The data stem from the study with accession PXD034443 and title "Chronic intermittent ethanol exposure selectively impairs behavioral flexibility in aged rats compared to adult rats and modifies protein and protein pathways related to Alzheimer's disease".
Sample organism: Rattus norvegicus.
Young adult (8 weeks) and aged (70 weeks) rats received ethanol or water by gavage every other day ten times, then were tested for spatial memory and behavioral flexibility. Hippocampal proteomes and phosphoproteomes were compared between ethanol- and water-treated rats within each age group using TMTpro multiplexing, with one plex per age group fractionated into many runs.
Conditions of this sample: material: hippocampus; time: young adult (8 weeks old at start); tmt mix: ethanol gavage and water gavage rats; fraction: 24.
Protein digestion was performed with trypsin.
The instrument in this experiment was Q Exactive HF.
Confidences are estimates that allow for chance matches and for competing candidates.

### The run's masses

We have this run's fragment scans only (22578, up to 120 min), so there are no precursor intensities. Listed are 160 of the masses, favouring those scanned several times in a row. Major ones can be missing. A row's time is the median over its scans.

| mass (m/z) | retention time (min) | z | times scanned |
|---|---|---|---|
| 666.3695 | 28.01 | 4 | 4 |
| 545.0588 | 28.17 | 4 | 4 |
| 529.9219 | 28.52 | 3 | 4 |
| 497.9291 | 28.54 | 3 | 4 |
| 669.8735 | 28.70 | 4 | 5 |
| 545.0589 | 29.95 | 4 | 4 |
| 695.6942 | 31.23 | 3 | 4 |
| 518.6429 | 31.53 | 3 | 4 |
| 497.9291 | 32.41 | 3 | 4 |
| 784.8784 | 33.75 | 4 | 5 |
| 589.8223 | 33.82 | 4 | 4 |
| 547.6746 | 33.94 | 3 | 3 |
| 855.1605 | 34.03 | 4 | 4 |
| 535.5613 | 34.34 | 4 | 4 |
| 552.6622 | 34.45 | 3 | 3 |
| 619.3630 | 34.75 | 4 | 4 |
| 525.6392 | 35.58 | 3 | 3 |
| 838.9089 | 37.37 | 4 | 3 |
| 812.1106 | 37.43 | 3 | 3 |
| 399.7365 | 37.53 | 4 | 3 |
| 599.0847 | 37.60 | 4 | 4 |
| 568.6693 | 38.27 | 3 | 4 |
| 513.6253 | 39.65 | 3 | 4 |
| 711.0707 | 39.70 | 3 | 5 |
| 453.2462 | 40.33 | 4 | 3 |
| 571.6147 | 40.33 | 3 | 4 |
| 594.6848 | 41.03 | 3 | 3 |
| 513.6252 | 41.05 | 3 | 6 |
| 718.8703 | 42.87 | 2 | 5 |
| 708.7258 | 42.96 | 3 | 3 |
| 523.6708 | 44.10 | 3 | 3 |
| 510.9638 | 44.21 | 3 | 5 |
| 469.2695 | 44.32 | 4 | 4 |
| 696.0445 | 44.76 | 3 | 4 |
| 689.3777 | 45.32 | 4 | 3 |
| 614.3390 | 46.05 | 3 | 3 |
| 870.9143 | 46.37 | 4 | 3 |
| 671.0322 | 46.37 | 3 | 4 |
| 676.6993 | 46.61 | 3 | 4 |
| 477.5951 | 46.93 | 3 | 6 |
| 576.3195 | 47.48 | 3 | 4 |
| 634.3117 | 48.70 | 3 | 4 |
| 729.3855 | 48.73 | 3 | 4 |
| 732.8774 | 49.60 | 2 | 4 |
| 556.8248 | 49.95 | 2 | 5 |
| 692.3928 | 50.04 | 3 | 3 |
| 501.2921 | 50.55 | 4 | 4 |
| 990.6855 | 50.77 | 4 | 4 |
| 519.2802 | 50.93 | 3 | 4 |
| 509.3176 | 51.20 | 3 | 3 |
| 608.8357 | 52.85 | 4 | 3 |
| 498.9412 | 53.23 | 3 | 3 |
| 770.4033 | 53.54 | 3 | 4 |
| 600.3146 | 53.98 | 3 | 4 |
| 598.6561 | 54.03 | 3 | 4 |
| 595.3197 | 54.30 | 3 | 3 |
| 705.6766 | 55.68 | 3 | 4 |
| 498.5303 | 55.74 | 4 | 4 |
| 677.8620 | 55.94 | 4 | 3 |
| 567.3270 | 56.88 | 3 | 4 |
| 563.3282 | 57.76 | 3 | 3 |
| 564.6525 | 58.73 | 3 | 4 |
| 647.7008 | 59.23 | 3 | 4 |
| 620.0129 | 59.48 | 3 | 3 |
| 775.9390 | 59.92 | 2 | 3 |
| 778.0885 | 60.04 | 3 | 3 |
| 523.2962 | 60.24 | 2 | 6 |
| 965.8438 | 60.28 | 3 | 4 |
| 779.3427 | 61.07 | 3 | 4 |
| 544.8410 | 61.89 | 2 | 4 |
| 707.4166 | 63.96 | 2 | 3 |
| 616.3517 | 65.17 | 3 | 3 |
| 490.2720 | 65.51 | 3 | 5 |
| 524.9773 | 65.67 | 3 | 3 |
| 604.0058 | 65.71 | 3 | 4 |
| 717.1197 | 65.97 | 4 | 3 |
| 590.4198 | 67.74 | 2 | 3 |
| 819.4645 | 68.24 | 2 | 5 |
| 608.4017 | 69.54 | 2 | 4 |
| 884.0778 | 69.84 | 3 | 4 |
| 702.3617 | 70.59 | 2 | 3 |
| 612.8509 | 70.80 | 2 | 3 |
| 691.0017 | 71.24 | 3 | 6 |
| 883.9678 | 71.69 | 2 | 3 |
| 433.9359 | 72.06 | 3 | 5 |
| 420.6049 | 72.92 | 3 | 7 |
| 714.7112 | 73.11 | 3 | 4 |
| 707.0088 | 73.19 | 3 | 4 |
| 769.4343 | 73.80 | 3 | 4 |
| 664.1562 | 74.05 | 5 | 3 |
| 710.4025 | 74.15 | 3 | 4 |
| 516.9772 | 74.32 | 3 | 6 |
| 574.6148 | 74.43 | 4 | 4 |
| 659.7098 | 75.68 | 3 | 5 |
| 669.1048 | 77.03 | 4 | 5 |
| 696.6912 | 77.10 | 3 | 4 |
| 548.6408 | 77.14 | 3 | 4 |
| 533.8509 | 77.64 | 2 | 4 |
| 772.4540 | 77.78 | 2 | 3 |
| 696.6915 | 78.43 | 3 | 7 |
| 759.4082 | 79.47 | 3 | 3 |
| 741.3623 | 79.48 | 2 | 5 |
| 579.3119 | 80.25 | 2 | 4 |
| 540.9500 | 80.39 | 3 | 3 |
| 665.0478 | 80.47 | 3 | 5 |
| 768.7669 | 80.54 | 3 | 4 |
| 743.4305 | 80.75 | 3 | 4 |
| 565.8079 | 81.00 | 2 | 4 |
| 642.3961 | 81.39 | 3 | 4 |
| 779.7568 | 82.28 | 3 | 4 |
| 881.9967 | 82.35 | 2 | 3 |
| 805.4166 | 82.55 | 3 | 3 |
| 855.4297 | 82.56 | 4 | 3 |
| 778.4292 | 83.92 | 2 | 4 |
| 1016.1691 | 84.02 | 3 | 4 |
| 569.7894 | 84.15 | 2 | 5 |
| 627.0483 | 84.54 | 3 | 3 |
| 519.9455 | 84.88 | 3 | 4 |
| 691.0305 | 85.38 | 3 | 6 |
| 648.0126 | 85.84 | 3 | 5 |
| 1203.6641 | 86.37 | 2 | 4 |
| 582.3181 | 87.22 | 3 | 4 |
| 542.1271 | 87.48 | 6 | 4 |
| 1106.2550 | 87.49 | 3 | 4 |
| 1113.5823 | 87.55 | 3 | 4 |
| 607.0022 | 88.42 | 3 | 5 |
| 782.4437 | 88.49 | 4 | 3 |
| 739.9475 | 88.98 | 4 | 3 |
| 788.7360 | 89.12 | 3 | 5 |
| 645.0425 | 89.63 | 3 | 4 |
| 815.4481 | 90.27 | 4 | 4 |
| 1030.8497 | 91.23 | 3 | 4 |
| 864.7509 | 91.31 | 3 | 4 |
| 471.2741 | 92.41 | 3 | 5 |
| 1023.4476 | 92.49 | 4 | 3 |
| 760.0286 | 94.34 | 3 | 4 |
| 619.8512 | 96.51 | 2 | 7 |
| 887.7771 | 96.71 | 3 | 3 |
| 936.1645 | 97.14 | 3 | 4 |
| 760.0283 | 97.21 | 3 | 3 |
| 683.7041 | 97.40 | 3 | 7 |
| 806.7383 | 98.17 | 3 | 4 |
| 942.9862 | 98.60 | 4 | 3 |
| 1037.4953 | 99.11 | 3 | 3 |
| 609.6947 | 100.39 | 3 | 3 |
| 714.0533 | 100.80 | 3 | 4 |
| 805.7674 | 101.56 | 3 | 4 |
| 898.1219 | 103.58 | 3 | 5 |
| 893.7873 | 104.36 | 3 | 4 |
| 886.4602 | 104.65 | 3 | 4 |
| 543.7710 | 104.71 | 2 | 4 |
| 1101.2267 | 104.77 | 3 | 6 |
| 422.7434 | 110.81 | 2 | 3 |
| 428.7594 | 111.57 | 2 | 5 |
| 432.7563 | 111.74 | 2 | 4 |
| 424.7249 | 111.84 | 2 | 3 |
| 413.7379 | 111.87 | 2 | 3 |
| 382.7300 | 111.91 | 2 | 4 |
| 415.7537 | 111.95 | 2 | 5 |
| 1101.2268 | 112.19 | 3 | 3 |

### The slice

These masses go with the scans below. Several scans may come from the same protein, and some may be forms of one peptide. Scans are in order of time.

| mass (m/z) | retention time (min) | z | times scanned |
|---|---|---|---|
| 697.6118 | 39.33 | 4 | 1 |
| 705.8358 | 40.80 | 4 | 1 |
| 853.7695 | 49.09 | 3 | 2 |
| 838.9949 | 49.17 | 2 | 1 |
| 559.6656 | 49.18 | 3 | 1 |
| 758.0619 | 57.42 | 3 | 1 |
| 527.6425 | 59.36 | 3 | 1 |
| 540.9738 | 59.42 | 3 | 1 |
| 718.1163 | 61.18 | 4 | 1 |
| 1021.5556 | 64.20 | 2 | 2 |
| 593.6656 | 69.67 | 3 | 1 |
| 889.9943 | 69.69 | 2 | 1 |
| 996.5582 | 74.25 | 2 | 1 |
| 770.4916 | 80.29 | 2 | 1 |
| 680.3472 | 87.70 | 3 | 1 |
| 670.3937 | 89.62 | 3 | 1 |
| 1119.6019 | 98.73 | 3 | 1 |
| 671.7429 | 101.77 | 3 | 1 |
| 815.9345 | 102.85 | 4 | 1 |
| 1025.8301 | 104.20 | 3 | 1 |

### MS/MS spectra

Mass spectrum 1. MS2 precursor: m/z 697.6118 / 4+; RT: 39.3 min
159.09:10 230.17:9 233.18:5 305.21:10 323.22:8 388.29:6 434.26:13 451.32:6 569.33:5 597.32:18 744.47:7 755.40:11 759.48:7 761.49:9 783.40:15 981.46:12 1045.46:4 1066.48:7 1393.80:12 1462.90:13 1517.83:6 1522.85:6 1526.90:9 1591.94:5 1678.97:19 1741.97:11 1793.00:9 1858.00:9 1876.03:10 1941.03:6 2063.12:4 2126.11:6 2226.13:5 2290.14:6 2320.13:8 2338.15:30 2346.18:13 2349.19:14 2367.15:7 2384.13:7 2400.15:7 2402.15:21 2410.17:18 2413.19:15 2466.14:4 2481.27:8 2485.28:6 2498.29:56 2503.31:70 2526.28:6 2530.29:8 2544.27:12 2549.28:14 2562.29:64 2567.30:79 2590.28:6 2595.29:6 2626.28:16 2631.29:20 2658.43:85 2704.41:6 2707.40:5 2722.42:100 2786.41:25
Peaks accounted for: 159.09 is immonium W; 305.21 is tag ion; 434.26 is b(1); 451.32 is y(1); 569.33 is a(2); 597.32 is b(2); 744.47 is y(4)-NH3; 755.40 is a(3); 761.49 is y(4); 783.40 is b(3); 981.46 is b(5)-CH4SO; 1045.46 is b(5); 1462.90 is y(8)-CH4SO; 1526.90 is y(8); 1591.94 is y(9)-CH4SO; 1678.97 is y(10)-CH4SO; 1858.00 is y(11); 1941.03 is y(12)-CH4SO
Potential peptides:
1) (+304.21)-EYWM(+15.99)DSEGEM(+15.99)K(+304.21)PGRK(+304.21) 90%

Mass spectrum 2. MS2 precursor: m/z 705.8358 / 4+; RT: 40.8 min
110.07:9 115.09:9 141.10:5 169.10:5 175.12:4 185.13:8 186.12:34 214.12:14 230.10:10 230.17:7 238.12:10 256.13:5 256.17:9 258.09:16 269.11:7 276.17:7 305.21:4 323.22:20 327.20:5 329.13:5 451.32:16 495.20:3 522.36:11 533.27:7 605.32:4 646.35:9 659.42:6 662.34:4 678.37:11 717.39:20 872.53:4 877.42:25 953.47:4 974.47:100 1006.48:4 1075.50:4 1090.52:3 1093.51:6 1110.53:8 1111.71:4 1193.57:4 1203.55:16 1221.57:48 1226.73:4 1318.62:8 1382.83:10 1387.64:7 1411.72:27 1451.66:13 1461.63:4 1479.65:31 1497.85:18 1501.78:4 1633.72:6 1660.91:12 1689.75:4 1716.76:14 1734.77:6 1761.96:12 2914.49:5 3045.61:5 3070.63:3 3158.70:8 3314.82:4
Peaks accounted for: 110.07 is immonium H; 175.12 is y(1); 238.12 is int. PGT-H2O; 256.13 is int. PGT; 276.17 is y(2); 305.21 is tag ion; 329.13 is int. PC(+57.02)A; 533.27 is y(4); 646.35 is y(5); 717.39 is y(6); 877.42 is y(7); 974.47 is y(8); 1006.48 is b(6); 1075.50 is b(7)-H2O; 1093.51 is b(7); 1193.57 is a(8); 1203.55 is b(8)-H2O; 1221.57 is b(8); 1318.62 is b(9); 1461.63 is b(10)-NH3
Potential peptides:
1) (+304.21)-MHSSVC(+57.02)SQPC(+57.02)PGTLPC(+57.02)ALQETR 99%

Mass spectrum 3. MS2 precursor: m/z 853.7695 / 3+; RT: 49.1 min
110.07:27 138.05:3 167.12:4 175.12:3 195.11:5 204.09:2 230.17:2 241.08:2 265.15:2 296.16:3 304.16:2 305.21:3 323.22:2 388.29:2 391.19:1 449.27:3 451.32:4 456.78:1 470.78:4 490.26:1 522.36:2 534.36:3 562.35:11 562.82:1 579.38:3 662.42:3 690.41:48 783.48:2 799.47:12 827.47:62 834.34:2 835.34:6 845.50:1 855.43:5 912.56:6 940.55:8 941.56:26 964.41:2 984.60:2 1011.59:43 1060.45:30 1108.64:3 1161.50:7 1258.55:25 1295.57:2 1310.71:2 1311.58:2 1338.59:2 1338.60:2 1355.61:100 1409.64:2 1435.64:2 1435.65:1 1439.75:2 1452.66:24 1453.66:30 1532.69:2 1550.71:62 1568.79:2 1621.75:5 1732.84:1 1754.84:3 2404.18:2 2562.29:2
Peaks accounted for: 110.07 is immonium H; 175.12 is y(1); 296.16 is int. PPT; 304.16 is y(2); 305.21 is tag ion; 391.19 is y(3); 449.27 is b(2); 470.78 is b(6)^2; 490.26 is int. PPPPT; 534.36 is a(3); 562.35 is b(3); 662.42 is a(4); 690.41 is b(4); 799.47 is a(5); 827.47 is b(5); 834.34 is y(7); 912.56 is a(6); 940.55 is b(6); 1011.59 is b(7); 1108.64 is b(8); 1732.84 is y(17)
Potential peptides:
1) (+304.21)-SGLQHLAPPPPTPGAPC(+57.02)GESER 99%

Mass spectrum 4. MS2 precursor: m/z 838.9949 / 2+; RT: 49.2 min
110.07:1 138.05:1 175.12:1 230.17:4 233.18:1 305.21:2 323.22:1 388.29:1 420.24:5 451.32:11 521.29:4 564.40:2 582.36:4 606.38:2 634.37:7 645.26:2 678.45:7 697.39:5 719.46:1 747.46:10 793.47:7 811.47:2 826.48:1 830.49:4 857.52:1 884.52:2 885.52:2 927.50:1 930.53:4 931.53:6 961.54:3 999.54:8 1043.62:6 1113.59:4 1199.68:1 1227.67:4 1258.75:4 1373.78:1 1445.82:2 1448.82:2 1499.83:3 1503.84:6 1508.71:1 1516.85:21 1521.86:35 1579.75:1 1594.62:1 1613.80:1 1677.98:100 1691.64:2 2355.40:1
Peaks accounted for: 110.07 is immonium H; 305.21 is tag ion; 420.24 is b(1); 451.32 is y(1); 521.29 is b(2); 564.40 is y(2); 606.38 is a(3); 634.37 is b(3); 678.45 is y(3); 719.46 is a(4); 747.46 is b(4); 793.47 is y(4); 830.49 is parent-NH3^2; 884.52 is b(5); 930.53 is y(5); 999.54 is b(6); 1043.62 is y(6); 1113.59 is b(7)
Potential peptides:
1) (+304.21)-DTILHDNLK(+304.21) 99%

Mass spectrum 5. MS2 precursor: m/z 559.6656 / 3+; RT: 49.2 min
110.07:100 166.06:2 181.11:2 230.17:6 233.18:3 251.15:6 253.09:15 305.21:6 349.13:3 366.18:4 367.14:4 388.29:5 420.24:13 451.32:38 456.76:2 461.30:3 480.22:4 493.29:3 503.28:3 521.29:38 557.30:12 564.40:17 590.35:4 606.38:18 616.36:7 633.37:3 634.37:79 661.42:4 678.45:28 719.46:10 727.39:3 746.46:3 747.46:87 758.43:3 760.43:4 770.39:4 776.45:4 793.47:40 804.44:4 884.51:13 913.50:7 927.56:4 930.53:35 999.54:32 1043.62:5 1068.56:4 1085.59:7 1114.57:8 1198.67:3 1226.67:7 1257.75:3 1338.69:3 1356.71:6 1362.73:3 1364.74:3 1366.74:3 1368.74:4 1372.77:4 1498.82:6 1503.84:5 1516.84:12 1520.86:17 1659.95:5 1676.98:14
Same neutral mass as scan 4, at another charge and at about the same time. Recurring here: that scan's b(5), b(6), y(1), y(2), y(3), y(4), y(5) and y(6).
Peaks accounted for: 110.07 is immonium H; 251.15 is int. LH; 253.09 is int. HD; 305.21 is tag ion; 366.18 is int. LHD; 367.14 is int. HDN; 420.24 is b(1); 451.32 is y(1); 456.76 is y(5)-H2O^2; 480.22 is int. LHDN; 493.29 is a(2); 503.28 is b(2)-H2O; 521.29 is b(2); 557.30 is b(7)^2; 564.40 is y(2); 606.38 is a(3); 616.36 is b(3)-H2O; 634.37 is b(3); 661.42 is y(3)-NH3; 678.45 is y(3); 719.46 is a(4); 747.46 is b(4); 793.47 is y(4); 884.51 is b(5); 913.50 is y(5)-NH3; 930.53 is y(5); 999.54 is b(6); 1043.62 is y(6); 1198.67 is a(8); 1226.67 is b(8); 1257.75 is y(8); 1676.98 is parent
Potential peptides:
1) (+304.21)-DTILHDNLK(+304.21) 99%

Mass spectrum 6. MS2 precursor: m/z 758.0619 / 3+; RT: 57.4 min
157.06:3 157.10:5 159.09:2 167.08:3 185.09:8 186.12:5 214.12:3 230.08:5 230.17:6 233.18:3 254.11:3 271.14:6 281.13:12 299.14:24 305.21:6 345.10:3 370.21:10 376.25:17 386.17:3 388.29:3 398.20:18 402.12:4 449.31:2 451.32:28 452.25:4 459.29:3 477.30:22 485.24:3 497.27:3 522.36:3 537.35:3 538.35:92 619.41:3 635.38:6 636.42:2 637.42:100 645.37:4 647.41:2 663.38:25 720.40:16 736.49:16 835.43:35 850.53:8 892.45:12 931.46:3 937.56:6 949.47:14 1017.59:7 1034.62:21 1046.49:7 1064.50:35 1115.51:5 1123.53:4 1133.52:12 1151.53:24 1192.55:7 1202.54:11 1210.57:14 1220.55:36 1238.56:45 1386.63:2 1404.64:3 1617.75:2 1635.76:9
Peaks accounted for: 157.10 is int. SP-CO; 159.09 is immonium W; 167.08 is int. SP-H2O; 185.09 is int. SP; 186.12 is int. NV-CO; 214.12 is int. NV; 230.08 is int. GDG; 281.13 is int. PSN-H2O; 299.14 is int. PSN; 305.21 is tag ion; 345.10 is int. DGGD; 376.25 is b(1); 386.17 is int. SPSN; 398.20 is int. PSNV; 449.31 is a(2); 451.32 is y(1); 459.29 is b(2)-H2O; 477.30 is b(2); 497.27 is int. PSNVV; 538.35 is y(2); 619.41 is y(3)-H2O; 635.38 is a(3); 637.42 is y(3); 645.37 is b(3)-H2O; 663.38 is b(3); 720.40 is b(4); 736.49 is y(4); 835.43 is b(5); 850.53 is y(5); 892.45 is b(6); 931.46 is b(7)-H2O; 937.56 is y(6); 949.47 is b(7); 1017.59 is y(7)-NH3; 1034.62 is y(7); 1046.49 is b(8)-H2O; 1064.50 is b(8); 1123.53 is a(9); 1133.52 is b(9)-H2O; 1151.53 is b(9); 1210.57 is a(10); 1220.55 is b(10)-H2O; 1238.56 is b(10); 1404.64 is b(12)-H2O; 1617.75 is b(14)-H2O; 1635.76 is b(14)
Potential peptides:
1) (+304.21)-ATWGDGGDSSPSNVVSK(+304.21) 99%

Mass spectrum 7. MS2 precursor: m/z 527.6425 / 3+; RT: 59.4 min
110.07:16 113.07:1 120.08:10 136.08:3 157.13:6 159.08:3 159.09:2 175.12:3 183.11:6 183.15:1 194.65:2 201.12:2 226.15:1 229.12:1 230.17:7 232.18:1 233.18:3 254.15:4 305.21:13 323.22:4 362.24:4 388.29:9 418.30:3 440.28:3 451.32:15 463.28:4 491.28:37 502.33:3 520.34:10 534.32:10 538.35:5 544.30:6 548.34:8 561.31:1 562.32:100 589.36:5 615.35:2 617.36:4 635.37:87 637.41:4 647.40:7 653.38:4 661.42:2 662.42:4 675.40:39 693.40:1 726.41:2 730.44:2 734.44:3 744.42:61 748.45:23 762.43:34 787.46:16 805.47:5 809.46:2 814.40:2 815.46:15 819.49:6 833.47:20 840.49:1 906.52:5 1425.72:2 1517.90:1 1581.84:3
Peaks accounted for: none made
Potential peptides: none found

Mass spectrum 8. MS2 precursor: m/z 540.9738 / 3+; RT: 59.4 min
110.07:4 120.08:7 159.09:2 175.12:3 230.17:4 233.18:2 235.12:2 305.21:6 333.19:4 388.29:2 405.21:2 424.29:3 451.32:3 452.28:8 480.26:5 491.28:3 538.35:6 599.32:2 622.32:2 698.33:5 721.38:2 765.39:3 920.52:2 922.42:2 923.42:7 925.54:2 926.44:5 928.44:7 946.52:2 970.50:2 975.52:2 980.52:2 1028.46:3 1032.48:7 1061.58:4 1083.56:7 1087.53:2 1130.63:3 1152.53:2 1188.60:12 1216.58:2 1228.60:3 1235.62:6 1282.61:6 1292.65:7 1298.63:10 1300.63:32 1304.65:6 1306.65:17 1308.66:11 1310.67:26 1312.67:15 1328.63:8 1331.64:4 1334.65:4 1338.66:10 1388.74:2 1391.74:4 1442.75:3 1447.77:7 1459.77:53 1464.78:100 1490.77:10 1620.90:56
Peaks accounted for: none made
Potential peptides: none found

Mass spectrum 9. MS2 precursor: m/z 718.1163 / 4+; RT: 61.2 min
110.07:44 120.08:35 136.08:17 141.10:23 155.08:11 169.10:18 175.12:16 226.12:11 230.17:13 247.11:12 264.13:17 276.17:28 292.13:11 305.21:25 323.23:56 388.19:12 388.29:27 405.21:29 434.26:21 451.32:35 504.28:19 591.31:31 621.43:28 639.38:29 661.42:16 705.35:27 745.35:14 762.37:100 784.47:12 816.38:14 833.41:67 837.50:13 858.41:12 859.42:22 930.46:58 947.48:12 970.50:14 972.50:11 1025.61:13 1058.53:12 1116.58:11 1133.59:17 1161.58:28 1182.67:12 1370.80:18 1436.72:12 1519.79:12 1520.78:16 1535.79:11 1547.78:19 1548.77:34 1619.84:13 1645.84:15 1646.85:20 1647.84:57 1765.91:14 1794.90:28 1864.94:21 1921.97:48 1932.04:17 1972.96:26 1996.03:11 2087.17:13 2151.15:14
Peaks accounted for: 110.07 is immonium H; 120.08 is immonium F; 136.08 is immonium Y; 141.10 is int. PA-CO; 155.08 is int. GP; 169.10 is int. PA; 175.12 is y(1); 226.12 is int. AGP; 276.17 is y(2); 305.21 is tag ion; 388.19 is y(3)-NH3; 405.21 is y(3); 504.28 is y(4); 591.31 is y(5); 705.35 is y(6); 745.35 is y(7)-NH3; 762.37 is y(7); 816.38 is y(8)-NH3; 833.41 is y(8); 930.46 is y(9); 970.50 is b(15)^2; 1058.53 is y(11); 1547.78 is b(11)-H2O; 1548.77 is b(11)-NH3; 1646.85 is b(12)-H2O; 1647.84 is b(12)-NH3; 1794.90 is b(13)-NH3; 1864.94 is b(14)-H2O; 1921.97 is b(15)-H2O
Potential peptides:
1) (+304.21)-QYLVFHDGDSVVFAGPAGNSVETR 90%

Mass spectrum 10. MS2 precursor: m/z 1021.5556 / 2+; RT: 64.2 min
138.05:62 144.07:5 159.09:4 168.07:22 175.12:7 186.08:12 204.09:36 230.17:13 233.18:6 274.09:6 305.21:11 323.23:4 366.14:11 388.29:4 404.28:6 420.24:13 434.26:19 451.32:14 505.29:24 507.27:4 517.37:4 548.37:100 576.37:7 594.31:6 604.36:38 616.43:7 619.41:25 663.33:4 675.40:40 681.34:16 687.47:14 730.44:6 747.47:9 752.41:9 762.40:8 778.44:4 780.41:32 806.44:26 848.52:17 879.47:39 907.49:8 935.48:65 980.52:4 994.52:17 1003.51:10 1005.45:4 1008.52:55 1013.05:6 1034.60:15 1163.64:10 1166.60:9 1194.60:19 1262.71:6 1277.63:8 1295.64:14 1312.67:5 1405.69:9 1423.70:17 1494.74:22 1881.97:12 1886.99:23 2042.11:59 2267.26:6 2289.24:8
Peaks accounted for: 159.09 is immonium W; 305.21 is tag ion; 420.24 is b(1); 451.32 is y(1); 507.27 is b(2); 548.37 is y(2); 594.31 is b(3); 619.41 is y(3); 663.33 is b(4)-H2O; 681.34 is b(4); 730.44 is y(4)-NH3; 747.47 is y(4); 752.41 is a(5); 762.40 is b(5)-H2O; 780.41 is b(5); 848.52 is y(5); 879.47 is b(6); 980.52 is a(7); 1008.52 is b(7); 1013.05 is parent-NH3^2; 1034.60 is y(6); 1163.64 is y(7); 1166.60 is a(8); 1194.60 is b(8); 1262.71 is y(8); 1277.63 is b(9)-H2O; 1295.64 is b(9); 1405.69 is b(10)-H2O; 1423.70 is b(10); 1494.74 is b(11); 2042.11 is parent
Potential peptides:
1) (+304.21)-DSSSVVEWTQAPK(+304.21) 99%

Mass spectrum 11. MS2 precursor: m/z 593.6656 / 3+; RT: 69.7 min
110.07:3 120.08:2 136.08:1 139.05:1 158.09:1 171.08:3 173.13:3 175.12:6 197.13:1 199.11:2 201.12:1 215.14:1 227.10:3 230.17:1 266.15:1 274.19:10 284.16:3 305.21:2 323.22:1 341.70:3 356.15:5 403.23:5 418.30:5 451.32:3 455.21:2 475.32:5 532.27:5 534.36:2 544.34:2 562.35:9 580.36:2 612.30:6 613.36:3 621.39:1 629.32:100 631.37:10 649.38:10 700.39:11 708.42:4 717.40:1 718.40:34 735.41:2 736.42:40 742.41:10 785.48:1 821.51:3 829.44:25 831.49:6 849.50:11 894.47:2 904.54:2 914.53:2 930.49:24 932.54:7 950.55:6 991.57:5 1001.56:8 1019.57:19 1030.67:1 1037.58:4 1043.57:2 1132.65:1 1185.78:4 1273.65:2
Peaks accounted for: 158.09 is y(1)-NH3; 173.13 is int. SL-CO; 175.12 is y(1); 197.13 is int. LT-H2O; 199.11 is int. PE-CO; 201.12 is int. SL; 215.14 is int. LT; 227.10 is int. PE; 274.19 is y(2); 305.21 is tag ion; 356.15 is int. PEE; 403.23 is y(3); 418.30 is b(1); 455.21 is int. PEEV; 475.32 is b(2); 532.27 is y(4); 534.36 is a(3); 544.34 is b(3)-H2O; 562.35 is b(3); 612.30 is y(5)-NH3; 621.39 is a(4); 629.32 is y(5); 631.37 is b(4)-H2O; 649.38 is b(4); 708.42 is a(5); 718.40 is b(5)-H2O; 736.42 is b(5); 742.41 is y(6); 821.51 is a(6); 829.44 is y(7); 831.49 is b(6)-H2O; 849.50 is b(6); 930.49 is y(8); 932.54 is b(7)-H2O; 950.55 is b(7); 1019.57 is b(8)-H2O; 1037.58 is b(8); 1043.57 is y(9); 1132.65 is b(9)-H2O
Potential peptides:
1) (+304.21)-LGSSSLTSIPEEVR 99%

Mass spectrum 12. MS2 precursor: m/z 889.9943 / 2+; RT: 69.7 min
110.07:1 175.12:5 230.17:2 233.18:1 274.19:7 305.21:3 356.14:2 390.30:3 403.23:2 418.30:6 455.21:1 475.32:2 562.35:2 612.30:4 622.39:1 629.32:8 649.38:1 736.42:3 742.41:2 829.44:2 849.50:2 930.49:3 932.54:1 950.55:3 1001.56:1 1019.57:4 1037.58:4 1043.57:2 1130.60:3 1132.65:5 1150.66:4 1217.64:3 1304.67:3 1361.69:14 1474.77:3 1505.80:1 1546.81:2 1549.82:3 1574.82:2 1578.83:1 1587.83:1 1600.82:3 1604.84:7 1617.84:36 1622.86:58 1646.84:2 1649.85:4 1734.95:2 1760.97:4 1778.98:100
Same neutral mass as scan 11, in a different charge state and at about the same time. The peaks in common include scan 11's y(1), y(2), y(3), y(5), y(6), y(7), y(8) and y(9).
Peaks accounted for: 175.12 is y(1); 274.19 is y(2); 305.21 is tag ion; 356.14 is int. PEE; 390.30 is a(1); 403.23 is y(3); 418.30 is b(1); 455.21 is int. PEEV; 475.32 is b(2); 562.35 is b(3); 612.30 is y(5)-NH3; 629.32 is y(5); 649.38 is b(4); 736.42 is b(5); 742.41 is y(6); 829.44 is y(7); 849.50 is b(6); 930.49 is y(8); 932.54 is b(7)-H2O; 950.55 is b(7); 1019.57 is b(8)-H2O; 1037.58 is b(8); 1043.57 is y(9); 1130.60 is y(10); 1132.65 is b(9)-H2O; 1150.66 is b(9); 1217.64 is y(11); 1304.67 is y(12); 1361.69 is y(13); 1505.80 is b(12); 1778.98 is parent
Potential peptides:
1) (+304.21)-LGSSSLTSIPEEVR 99%

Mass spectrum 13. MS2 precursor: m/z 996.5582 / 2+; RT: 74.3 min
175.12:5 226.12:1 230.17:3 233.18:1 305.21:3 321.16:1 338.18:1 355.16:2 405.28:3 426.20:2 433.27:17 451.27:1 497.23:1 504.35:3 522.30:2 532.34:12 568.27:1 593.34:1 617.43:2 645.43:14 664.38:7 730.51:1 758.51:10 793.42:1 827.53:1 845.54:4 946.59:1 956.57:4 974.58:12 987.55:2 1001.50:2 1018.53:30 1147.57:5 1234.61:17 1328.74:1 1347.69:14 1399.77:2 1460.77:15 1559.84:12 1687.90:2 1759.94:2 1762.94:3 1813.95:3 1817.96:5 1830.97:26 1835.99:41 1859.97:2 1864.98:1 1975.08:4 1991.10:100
Peaks accounted for: 175.12 is y(1); 226.12 is int. PQ; 305.21 is tag ion; 321.16 is y(2)-NH3; 338.18 is y(2); 355.16 is int. EPQ; 405.28 is a(1); 426.20 is int. PQEA; 433.27 is b(1); 451.27 is y(3); 497.23 is int. PQEAA; 504.35 is a(2); 522.30 is y(4); 532.34 is b(2); 568.27 is int. PQEAAA; 593.34 is y(5); 617.43 is a(3); 645.43 is b(3); 664.38 is y(6); 730.51 is a(4); 758.51 is b(4); 793.42 is y(7); 827.53 is b(5)-H2O; 845.54 is b(5); 946.59 is a(6); 956.57 is b(6)-H2O; 974.58 is b(6); 987.55 is parent-H2O^2; 1001.50 is y(9)-NH3; 1018.53 is y(9); 1147.57 is y(10); 1234.61 is y(11); 1328.74 is b(9); 1347.69 is y(12); 1399.77 is b(10); 1460.77 is y(13); 1559.84 is y(14)
Potential peptides:
1) (+304.21)-QVLLSEPQEAAALYR 99%

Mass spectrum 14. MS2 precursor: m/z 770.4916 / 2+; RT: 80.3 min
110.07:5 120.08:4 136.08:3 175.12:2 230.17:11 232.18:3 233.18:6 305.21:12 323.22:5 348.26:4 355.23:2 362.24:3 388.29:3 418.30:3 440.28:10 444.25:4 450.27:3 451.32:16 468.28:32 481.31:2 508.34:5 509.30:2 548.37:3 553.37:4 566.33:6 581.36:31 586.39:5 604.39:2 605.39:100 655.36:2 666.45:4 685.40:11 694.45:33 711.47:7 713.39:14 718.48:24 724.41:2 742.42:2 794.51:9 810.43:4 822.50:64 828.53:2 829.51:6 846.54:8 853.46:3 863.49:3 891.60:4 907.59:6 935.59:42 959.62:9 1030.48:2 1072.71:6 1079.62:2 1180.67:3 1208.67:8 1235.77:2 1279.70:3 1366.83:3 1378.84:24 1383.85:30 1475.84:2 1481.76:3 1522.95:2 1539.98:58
Peaks accounted for: 136.08 is immonium Y; 305.21 is tag ion; 355.23 is int. LLQ; 440.28 is a(1); 451.32 is y(1); 468.28 is b(1); 508.34 is y(2); 553.37 is a(2); 581.36 is b(2); 605.39 is y(3); 666.45 is a(3); 694.45 is b(3); 718.48 is y(4); 794.51 is a(4); 822.50 is b(4); 829.51 is y(5)-NH3; 846.54 is y(5); 907.59 is a(5); 935.59 is b(5); 959.62 is y(6); 1072.71 is y(7); 1539.98 is parent
Potential peptides:
1) (+304.21)-YLLQLPGK(+304.21) 99%

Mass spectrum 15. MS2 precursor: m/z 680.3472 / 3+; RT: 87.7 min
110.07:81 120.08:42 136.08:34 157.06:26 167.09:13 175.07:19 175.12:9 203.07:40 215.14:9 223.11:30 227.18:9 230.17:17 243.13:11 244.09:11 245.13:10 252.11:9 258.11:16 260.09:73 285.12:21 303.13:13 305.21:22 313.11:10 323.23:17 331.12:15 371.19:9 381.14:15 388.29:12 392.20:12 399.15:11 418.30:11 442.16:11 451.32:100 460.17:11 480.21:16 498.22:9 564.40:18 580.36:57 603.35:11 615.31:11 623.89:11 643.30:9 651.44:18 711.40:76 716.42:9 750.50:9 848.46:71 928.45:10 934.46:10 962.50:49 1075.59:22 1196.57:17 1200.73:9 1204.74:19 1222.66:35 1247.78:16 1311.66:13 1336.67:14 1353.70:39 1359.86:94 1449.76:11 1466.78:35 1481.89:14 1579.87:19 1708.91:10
Peaks accounted for: 110.07 is immonium H; 120.08 is immonium F; 175.07 is a(2); 203.07 is b(2); 215.14 is int. EL-CO; 227.18 is int. LL; 243.13 is int. EL; 244.09 is int. DGA; 245.13 is int. LM; 252.11 is int. NH; 258.11 is int. GAE; 260.09 is b(3); 303.13 is a(4); 305.21 is tag ion; 313.11 is b(4)-H2O; 331.12 is b(4); 371.19 is int. GAEL; 392.20 is int. LMF; 442.16 is b(5)-H2O; 451.32 is y(1); 460.17 is b(5); 580.36 is y(2); 711.40 is y(3); 848.46 is y(4); 962.50 is y(5); 1075.59 is y(6); 1222.66 is y(7); 1336.67 is y(8)-NH3; 1353.70 is y(8); 1449.76 is y(9)-NH3; 1466.78 is y(9); 1579.87 is y(10); 1708.91 is y(11)
Potential peptides:
1) SDGAELLMFLNHMEK(+304.21) 99%

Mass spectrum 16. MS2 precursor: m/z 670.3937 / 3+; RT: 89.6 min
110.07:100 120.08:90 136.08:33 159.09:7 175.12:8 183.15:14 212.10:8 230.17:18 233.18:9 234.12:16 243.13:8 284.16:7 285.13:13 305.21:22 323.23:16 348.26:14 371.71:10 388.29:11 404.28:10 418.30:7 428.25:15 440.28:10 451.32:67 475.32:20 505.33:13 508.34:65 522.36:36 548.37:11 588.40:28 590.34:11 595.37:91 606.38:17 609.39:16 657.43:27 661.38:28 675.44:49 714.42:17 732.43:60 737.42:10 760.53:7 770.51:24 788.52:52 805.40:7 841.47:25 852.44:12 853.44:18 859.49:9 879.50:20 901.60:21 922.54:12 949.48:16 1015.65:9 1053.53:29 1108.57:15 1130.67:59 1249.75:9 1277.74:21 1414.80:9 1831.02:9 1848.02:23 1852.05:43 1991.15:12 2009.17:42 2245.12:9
Peaks accounted for: 110.07 is immonium H; 120.08 is immonium F; 285.13 is int. FH; 305.21 is tag ion; 428.25 is int. SLLN; 451.32 is y(1); 475.32 is b(2); 508.34 is y(2); 588.40 is b(3); 595.37 is y(3); 657.43 is b(4)-H2O; 675.44 is b(4); 714.42 is y(4)-H2O; 732.43 is y(4); 760.53 is a(5); 770.51 is b(5)-H2O; 788.52 is b(5); 879.50 is y(5); 901.60 is b(6); 1015.65 is b(7); 1108.57 is y(7); 1130.67 is b(8); 1249.75 is a(9); 1277.74 is b(9); 1414.80 is b(10); 2009.17 is parent
Potential peptides:
1) (+304.21)-GLLSLLNDFHSGK(+304.21) 98%

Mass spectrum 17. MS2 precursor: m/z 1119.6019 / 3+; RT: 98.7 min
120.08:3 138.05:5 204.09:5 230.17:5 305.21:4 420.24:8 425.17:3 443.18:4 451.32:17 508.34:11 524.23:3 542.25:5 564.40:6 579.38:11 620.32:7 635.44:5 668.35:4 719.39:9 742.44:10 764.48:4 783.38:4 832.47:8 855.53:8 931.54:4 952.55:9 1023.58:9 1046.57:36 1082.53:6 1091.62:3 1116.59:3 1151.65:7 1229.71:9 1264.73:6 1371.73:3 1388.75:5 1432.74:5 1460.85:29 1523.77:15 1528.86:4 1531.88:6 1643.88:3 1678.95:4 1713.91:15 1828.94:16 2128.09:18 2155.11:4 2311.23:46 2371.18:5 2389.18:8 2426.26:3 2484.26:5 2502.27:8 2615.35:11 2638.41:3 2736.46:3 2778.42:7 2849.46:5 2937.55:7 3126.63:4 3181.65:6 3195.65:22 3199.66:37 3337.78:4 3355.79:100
Peaks accounted for: 305.21 is tag ion; 420.24 is b(1); 451.32 is y(1); 508.34 is y(2); 579.38 is y(3); 620.32 is b(3); 719.39 is b(4); 742.44 is y(4); 832.47 is b(5); 855.53 is y(5); 931.54 is b(6); 1046.57 is b(7); 1229.71 is y(9); 1371.73 is b(9)-NH3; 1388.75 is b(9); 1528.86 is y(12); 1643.88 is y(13); 1713.91 is b(12); 1828.94 is b(13); 2128.09 is b(16); 2311.23 is y(18); 2371.18 is b(19)-H2O; 2389.18 is b(19); 2426.26 is y(19); 2484.26 is b(20)-H2O; 2502.27 is b(20); 2615.35 is b(21); 2638.41 is y(21); 2778.42 is b(22); 2849.46 is b(23); 2937.55 is y(24)
Potential peptides:
1) (+304.21)-DAEVIVDWRPLDDALDSSSILYAGK(+304.21) 99%

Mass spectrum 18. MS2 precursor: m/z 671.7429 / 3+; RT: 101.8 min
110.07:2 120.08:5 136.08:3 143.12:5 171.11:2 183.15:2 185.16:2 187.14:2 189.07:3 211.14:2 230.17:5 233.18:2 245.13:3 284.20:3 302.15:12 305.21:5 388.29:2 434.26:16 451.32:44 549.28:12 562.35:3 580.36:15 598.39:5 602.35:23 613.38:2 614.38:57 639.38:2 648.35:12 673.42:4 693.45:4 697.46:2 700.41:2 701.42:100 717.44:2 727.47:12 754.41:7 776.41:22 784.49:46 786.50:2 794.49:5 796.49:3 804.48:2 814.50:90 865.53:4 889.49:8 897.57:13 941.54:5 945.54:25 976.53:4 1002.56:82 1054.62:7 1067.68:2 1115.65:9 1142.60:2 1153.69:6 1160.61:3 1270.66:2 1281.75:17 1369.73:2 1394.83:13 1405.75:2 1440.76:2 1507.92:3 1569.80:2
Peaks accounted for: 136.08 is immonium Y; 143.12 is int. AV-CO; 171.11 is int. AV; 189.07 is int. MG; 245.13 is int. LM; 284.20 is int. AVL; 302.15 is int. LMG; 305.21 is tag ion; 434.26 is b(1); 451.32 is y(1); 602.35 is b(3); 614.38 is y(2); 673.42 is a(4); 701.42 is b(4); 727.47 is y(3); 784.49 is y(4); 786.50 is a(5); 796.49 is b(5)-H2O; 814.50 is b(5); 897.57 is y(5); 945.54 is b(6); 1002.56 is b(7); 1067.68 is y(7); 1115.65 is b(8)
Potential peptides:
1) (+304.21)-EPAVLMGILGIYK(+304.21) at M+1 99%

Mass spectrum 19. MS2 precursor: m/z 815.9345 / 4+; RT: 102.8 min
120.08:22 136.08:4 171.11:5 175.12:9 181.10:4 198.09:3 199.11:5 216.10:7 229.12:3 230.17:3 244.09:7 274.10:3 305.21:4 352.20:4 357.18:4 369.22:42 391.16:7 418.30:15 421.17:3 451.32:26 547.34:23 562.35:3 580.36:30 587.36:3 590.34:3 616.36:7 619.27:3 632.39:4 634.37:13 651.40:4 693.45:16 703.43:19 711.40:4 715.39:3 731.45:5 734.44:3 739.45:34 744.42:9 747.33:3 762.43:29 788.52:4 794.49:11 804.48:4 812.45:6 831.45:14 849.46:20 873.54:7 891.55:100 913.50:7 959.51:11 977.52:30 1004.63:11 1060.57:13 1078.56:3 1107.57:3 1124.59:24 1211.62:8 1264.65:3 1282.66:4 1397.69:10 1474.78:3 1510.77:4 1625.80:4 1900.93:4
Peaks accounted for: 120.08 is immonium F; 171.11 is int. PT-CO; 181.10 is int. PT-H2O; 198.09 is int. SQ-H2O; 199.11 is int. PT; 216.10 is int. SQ; 229.12 is int. DL; 244.09 is int. DQ; 274.10 is int. SAD; 305.21 is tag ion; 357.18 is int. LDQ; 391.16 is int. DQF; 418.30 is b(1); 421.17 is int. FSAD; 451.32 is y(1); 547.34 is b(2); 562.35 is y(2)-H2O; 580.36 is y(2); 616.36 is b(3)-H2O; 634.37 is b(3); 693.45 is y(3); 734.44 is a(4); 744.42 is b(4)-H2O; 762.43 is b(4); 794.49 is y(4); 831.45 is b(5)-H2O; 849.46 is b(5); 873.54 is y(5)-H2O; 891.55 is y(5); 959.51 is b(6)-H2O; 977.52 is b(6); 1004.63 is y(6); 1060.57 is y(16)-NH3^2; 1107.57 is b(7)-NH3; 1124.59 is b(7); 1211.62 is b(8); 1264.65 is b(9)-H2O; 1282.66 is b(9); 1397.69 is b(10); 1510.77 is b(11); 1625.80 is b(12); 1900.93 is b(14)
Potential peptides:
1) (+304.21)-LESQSQFSADLDQFDQLLPTLEK(+304.21) 99%

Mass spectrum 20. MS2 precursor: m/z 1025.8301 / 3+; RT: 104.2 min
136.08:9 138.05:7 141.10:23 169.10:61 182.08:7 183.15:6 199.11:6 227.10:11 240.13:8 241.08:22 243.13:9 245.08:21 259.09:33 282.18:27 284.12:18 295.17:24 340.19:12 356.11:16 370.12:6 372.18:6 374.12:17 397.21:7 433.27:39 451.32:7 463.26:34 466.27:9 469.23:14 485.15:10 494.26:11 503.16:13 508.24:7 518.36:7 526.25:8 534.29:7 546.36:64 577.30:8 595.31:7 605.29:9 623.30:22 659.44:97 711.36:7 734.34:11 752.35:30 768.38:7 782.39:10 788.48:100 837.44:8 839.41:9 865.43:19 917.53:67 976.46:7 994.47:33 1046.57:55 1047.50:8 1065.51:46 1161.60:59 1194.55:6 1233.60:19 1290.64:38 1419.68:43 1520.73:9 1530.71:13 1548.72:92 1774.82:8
Peaks accounted for: 136.08 is immonium Y; 141.10 is int. AP-CO; 169.10 is int. AP; 182.08 is y(1); 199.11 is int. EP-CO; 227.10 is int. EP; 240.13 is int. APA; 241.08 is int. EE-H2O; 243.13 is int. LE; 245.08 is int. ED; 259.09 is int. EE; 282.18 is int. PAI; 284.12 is int. PEG; 295.17 is y(2); 340.19 is int. PLE; 356.11 is int. EED-H2O; 372.18 is int. LEE; 374.12 is int. EED; 397.21 is int. EGPL; 433.27 is b(1); 463.26 is y(4); 469.23 is int. PLEE; 494.26 is int. PEGPL; 503.16 is int. EEED; 518.36 is a(2); 534.29 is y(5); 546.36 is b(2); 623.30 is int. PEGPLE; 659.44 is b(3); 711.36 is int. PLEELE; 788.48 is b(4); 917.53 is b(5); 1046.57 is b(6); 1161.60 is b(7); 1290.64 is b(8); 1419.68 is b(9); 1520.73 is a(10); 1530.71 is b(10)-H2O; 1548.72 is b(10); 1774.82 is b(12)
Potential peptides:
1) (+304.21)-QILEEEDEEEPEGPLEELEAPAIY 99%

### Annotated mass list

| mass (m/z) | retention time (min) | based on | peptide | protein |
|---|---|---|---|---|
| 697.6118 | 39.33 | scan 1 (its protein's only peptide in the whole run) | (+304.21)-EYWM(+15.99)DSEGEM(+15.99)K(+304.21)PGRK(+304.21) | Sub1 (rests on one peptide) |
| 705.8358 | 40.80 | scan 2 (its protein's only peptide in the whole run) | (+304.21)-MHSSVC(+57.02)SQPC(+57.02)PGTLPC(+57.02)ALQETR | Ablim2 (rests on one peptide) |
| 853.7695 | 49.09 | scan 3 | (+304.21)-SGLQHLAPPPPTPGAPC(+57.02)GESER | Dgkz |
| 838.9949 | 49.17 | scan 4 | (+304.21)-DTILHDNLK(+304.21) | Gna13 |
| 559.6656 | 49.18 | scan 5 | (+304.21)-DTILHDNLK(+304.21) | Gna13 |
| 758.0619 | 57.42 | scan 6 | (+304.21)-ATWGDGGDSSPSNVVSK(+304.21) | Snap23 |
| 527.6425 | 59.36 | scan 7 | unknown | - |
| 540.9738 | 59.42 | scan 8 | unknown | - |
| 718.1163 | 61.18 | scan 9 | (+304.21)-QYLVFHDGDSVVFAGPAGNSVETR | Apeh |
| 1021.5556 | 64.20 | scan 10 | (+304.21)-DSSSVVEWTQAPK(+304.21) | Tbc1d15 |
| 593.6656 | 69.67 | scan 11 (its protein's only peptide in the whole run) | (+304.21)-LGSSSLTSIPEEVR | Scyl2 (rests on one peptide) |
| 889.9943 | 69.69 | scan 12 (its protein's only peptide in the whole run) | (+304.21)-LGSSSLTSIPEEVR | Scyl2 (rests on one peptide) |
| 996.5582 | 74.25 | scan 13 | (+304.21)-QVLLSEPQEAAALYR | Apeh |
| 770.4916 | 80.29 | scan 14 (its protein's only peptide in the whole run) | (+304.21)-YLLQLPGK(+304.21) | Ggps1 (rests on one peptide) |
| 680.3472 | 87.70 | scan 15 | SDGAELLMFLNHMEK(+304.21) | Sacs |
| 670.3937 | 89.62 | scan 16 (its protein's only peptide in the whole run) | (+304.21)-GLLSLLNDFHSGK(+304.21) | Ccdc28a (rests on one peptide) |
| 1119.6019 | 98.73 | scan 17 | (+304.21)-DAEVIVDWRPLDDALDSSSILYAGK(+304.21) | Tbc1d15 |
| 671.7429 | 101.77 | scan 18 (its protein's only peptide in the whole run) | (+304.21)-EPAVLMGILGIYK(+304.21) at M+1 | Scyl2 (rests on one peptide) |
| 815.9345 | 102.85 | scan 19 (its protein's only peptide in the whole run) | (+304.21)-LESQSQFSADLDQFDQLLPTLEK(+304.21) | Ncoa1 (rests on one peptide) |
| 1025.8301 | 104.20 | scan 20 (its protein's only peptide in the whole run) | (+304.21)-QILEEEDEEEPEGPLEELEAPAIY | Uqcc4 (rests on one peptide) |

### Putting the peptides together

- Scans 9 and 13: 2 peptides of Acylamino-acid-releasing enzyme (Apeh, P13676). These scans cover residues 4-18 and 66-89 of its 732 residues.
- Scans 10 and 17: 2 peptides of TBC1 domain family, member 15 (Tbc1d15, F7EZ89). These scans cover residues 44-81 of its 688 residues.
- Scans 11, 12 and 18: 2 peptides of SCY1-like protein 2 (Scyl2, A0A0G2JVC2). These scans cover residues 288-301 and 543-555 of its 934 residues.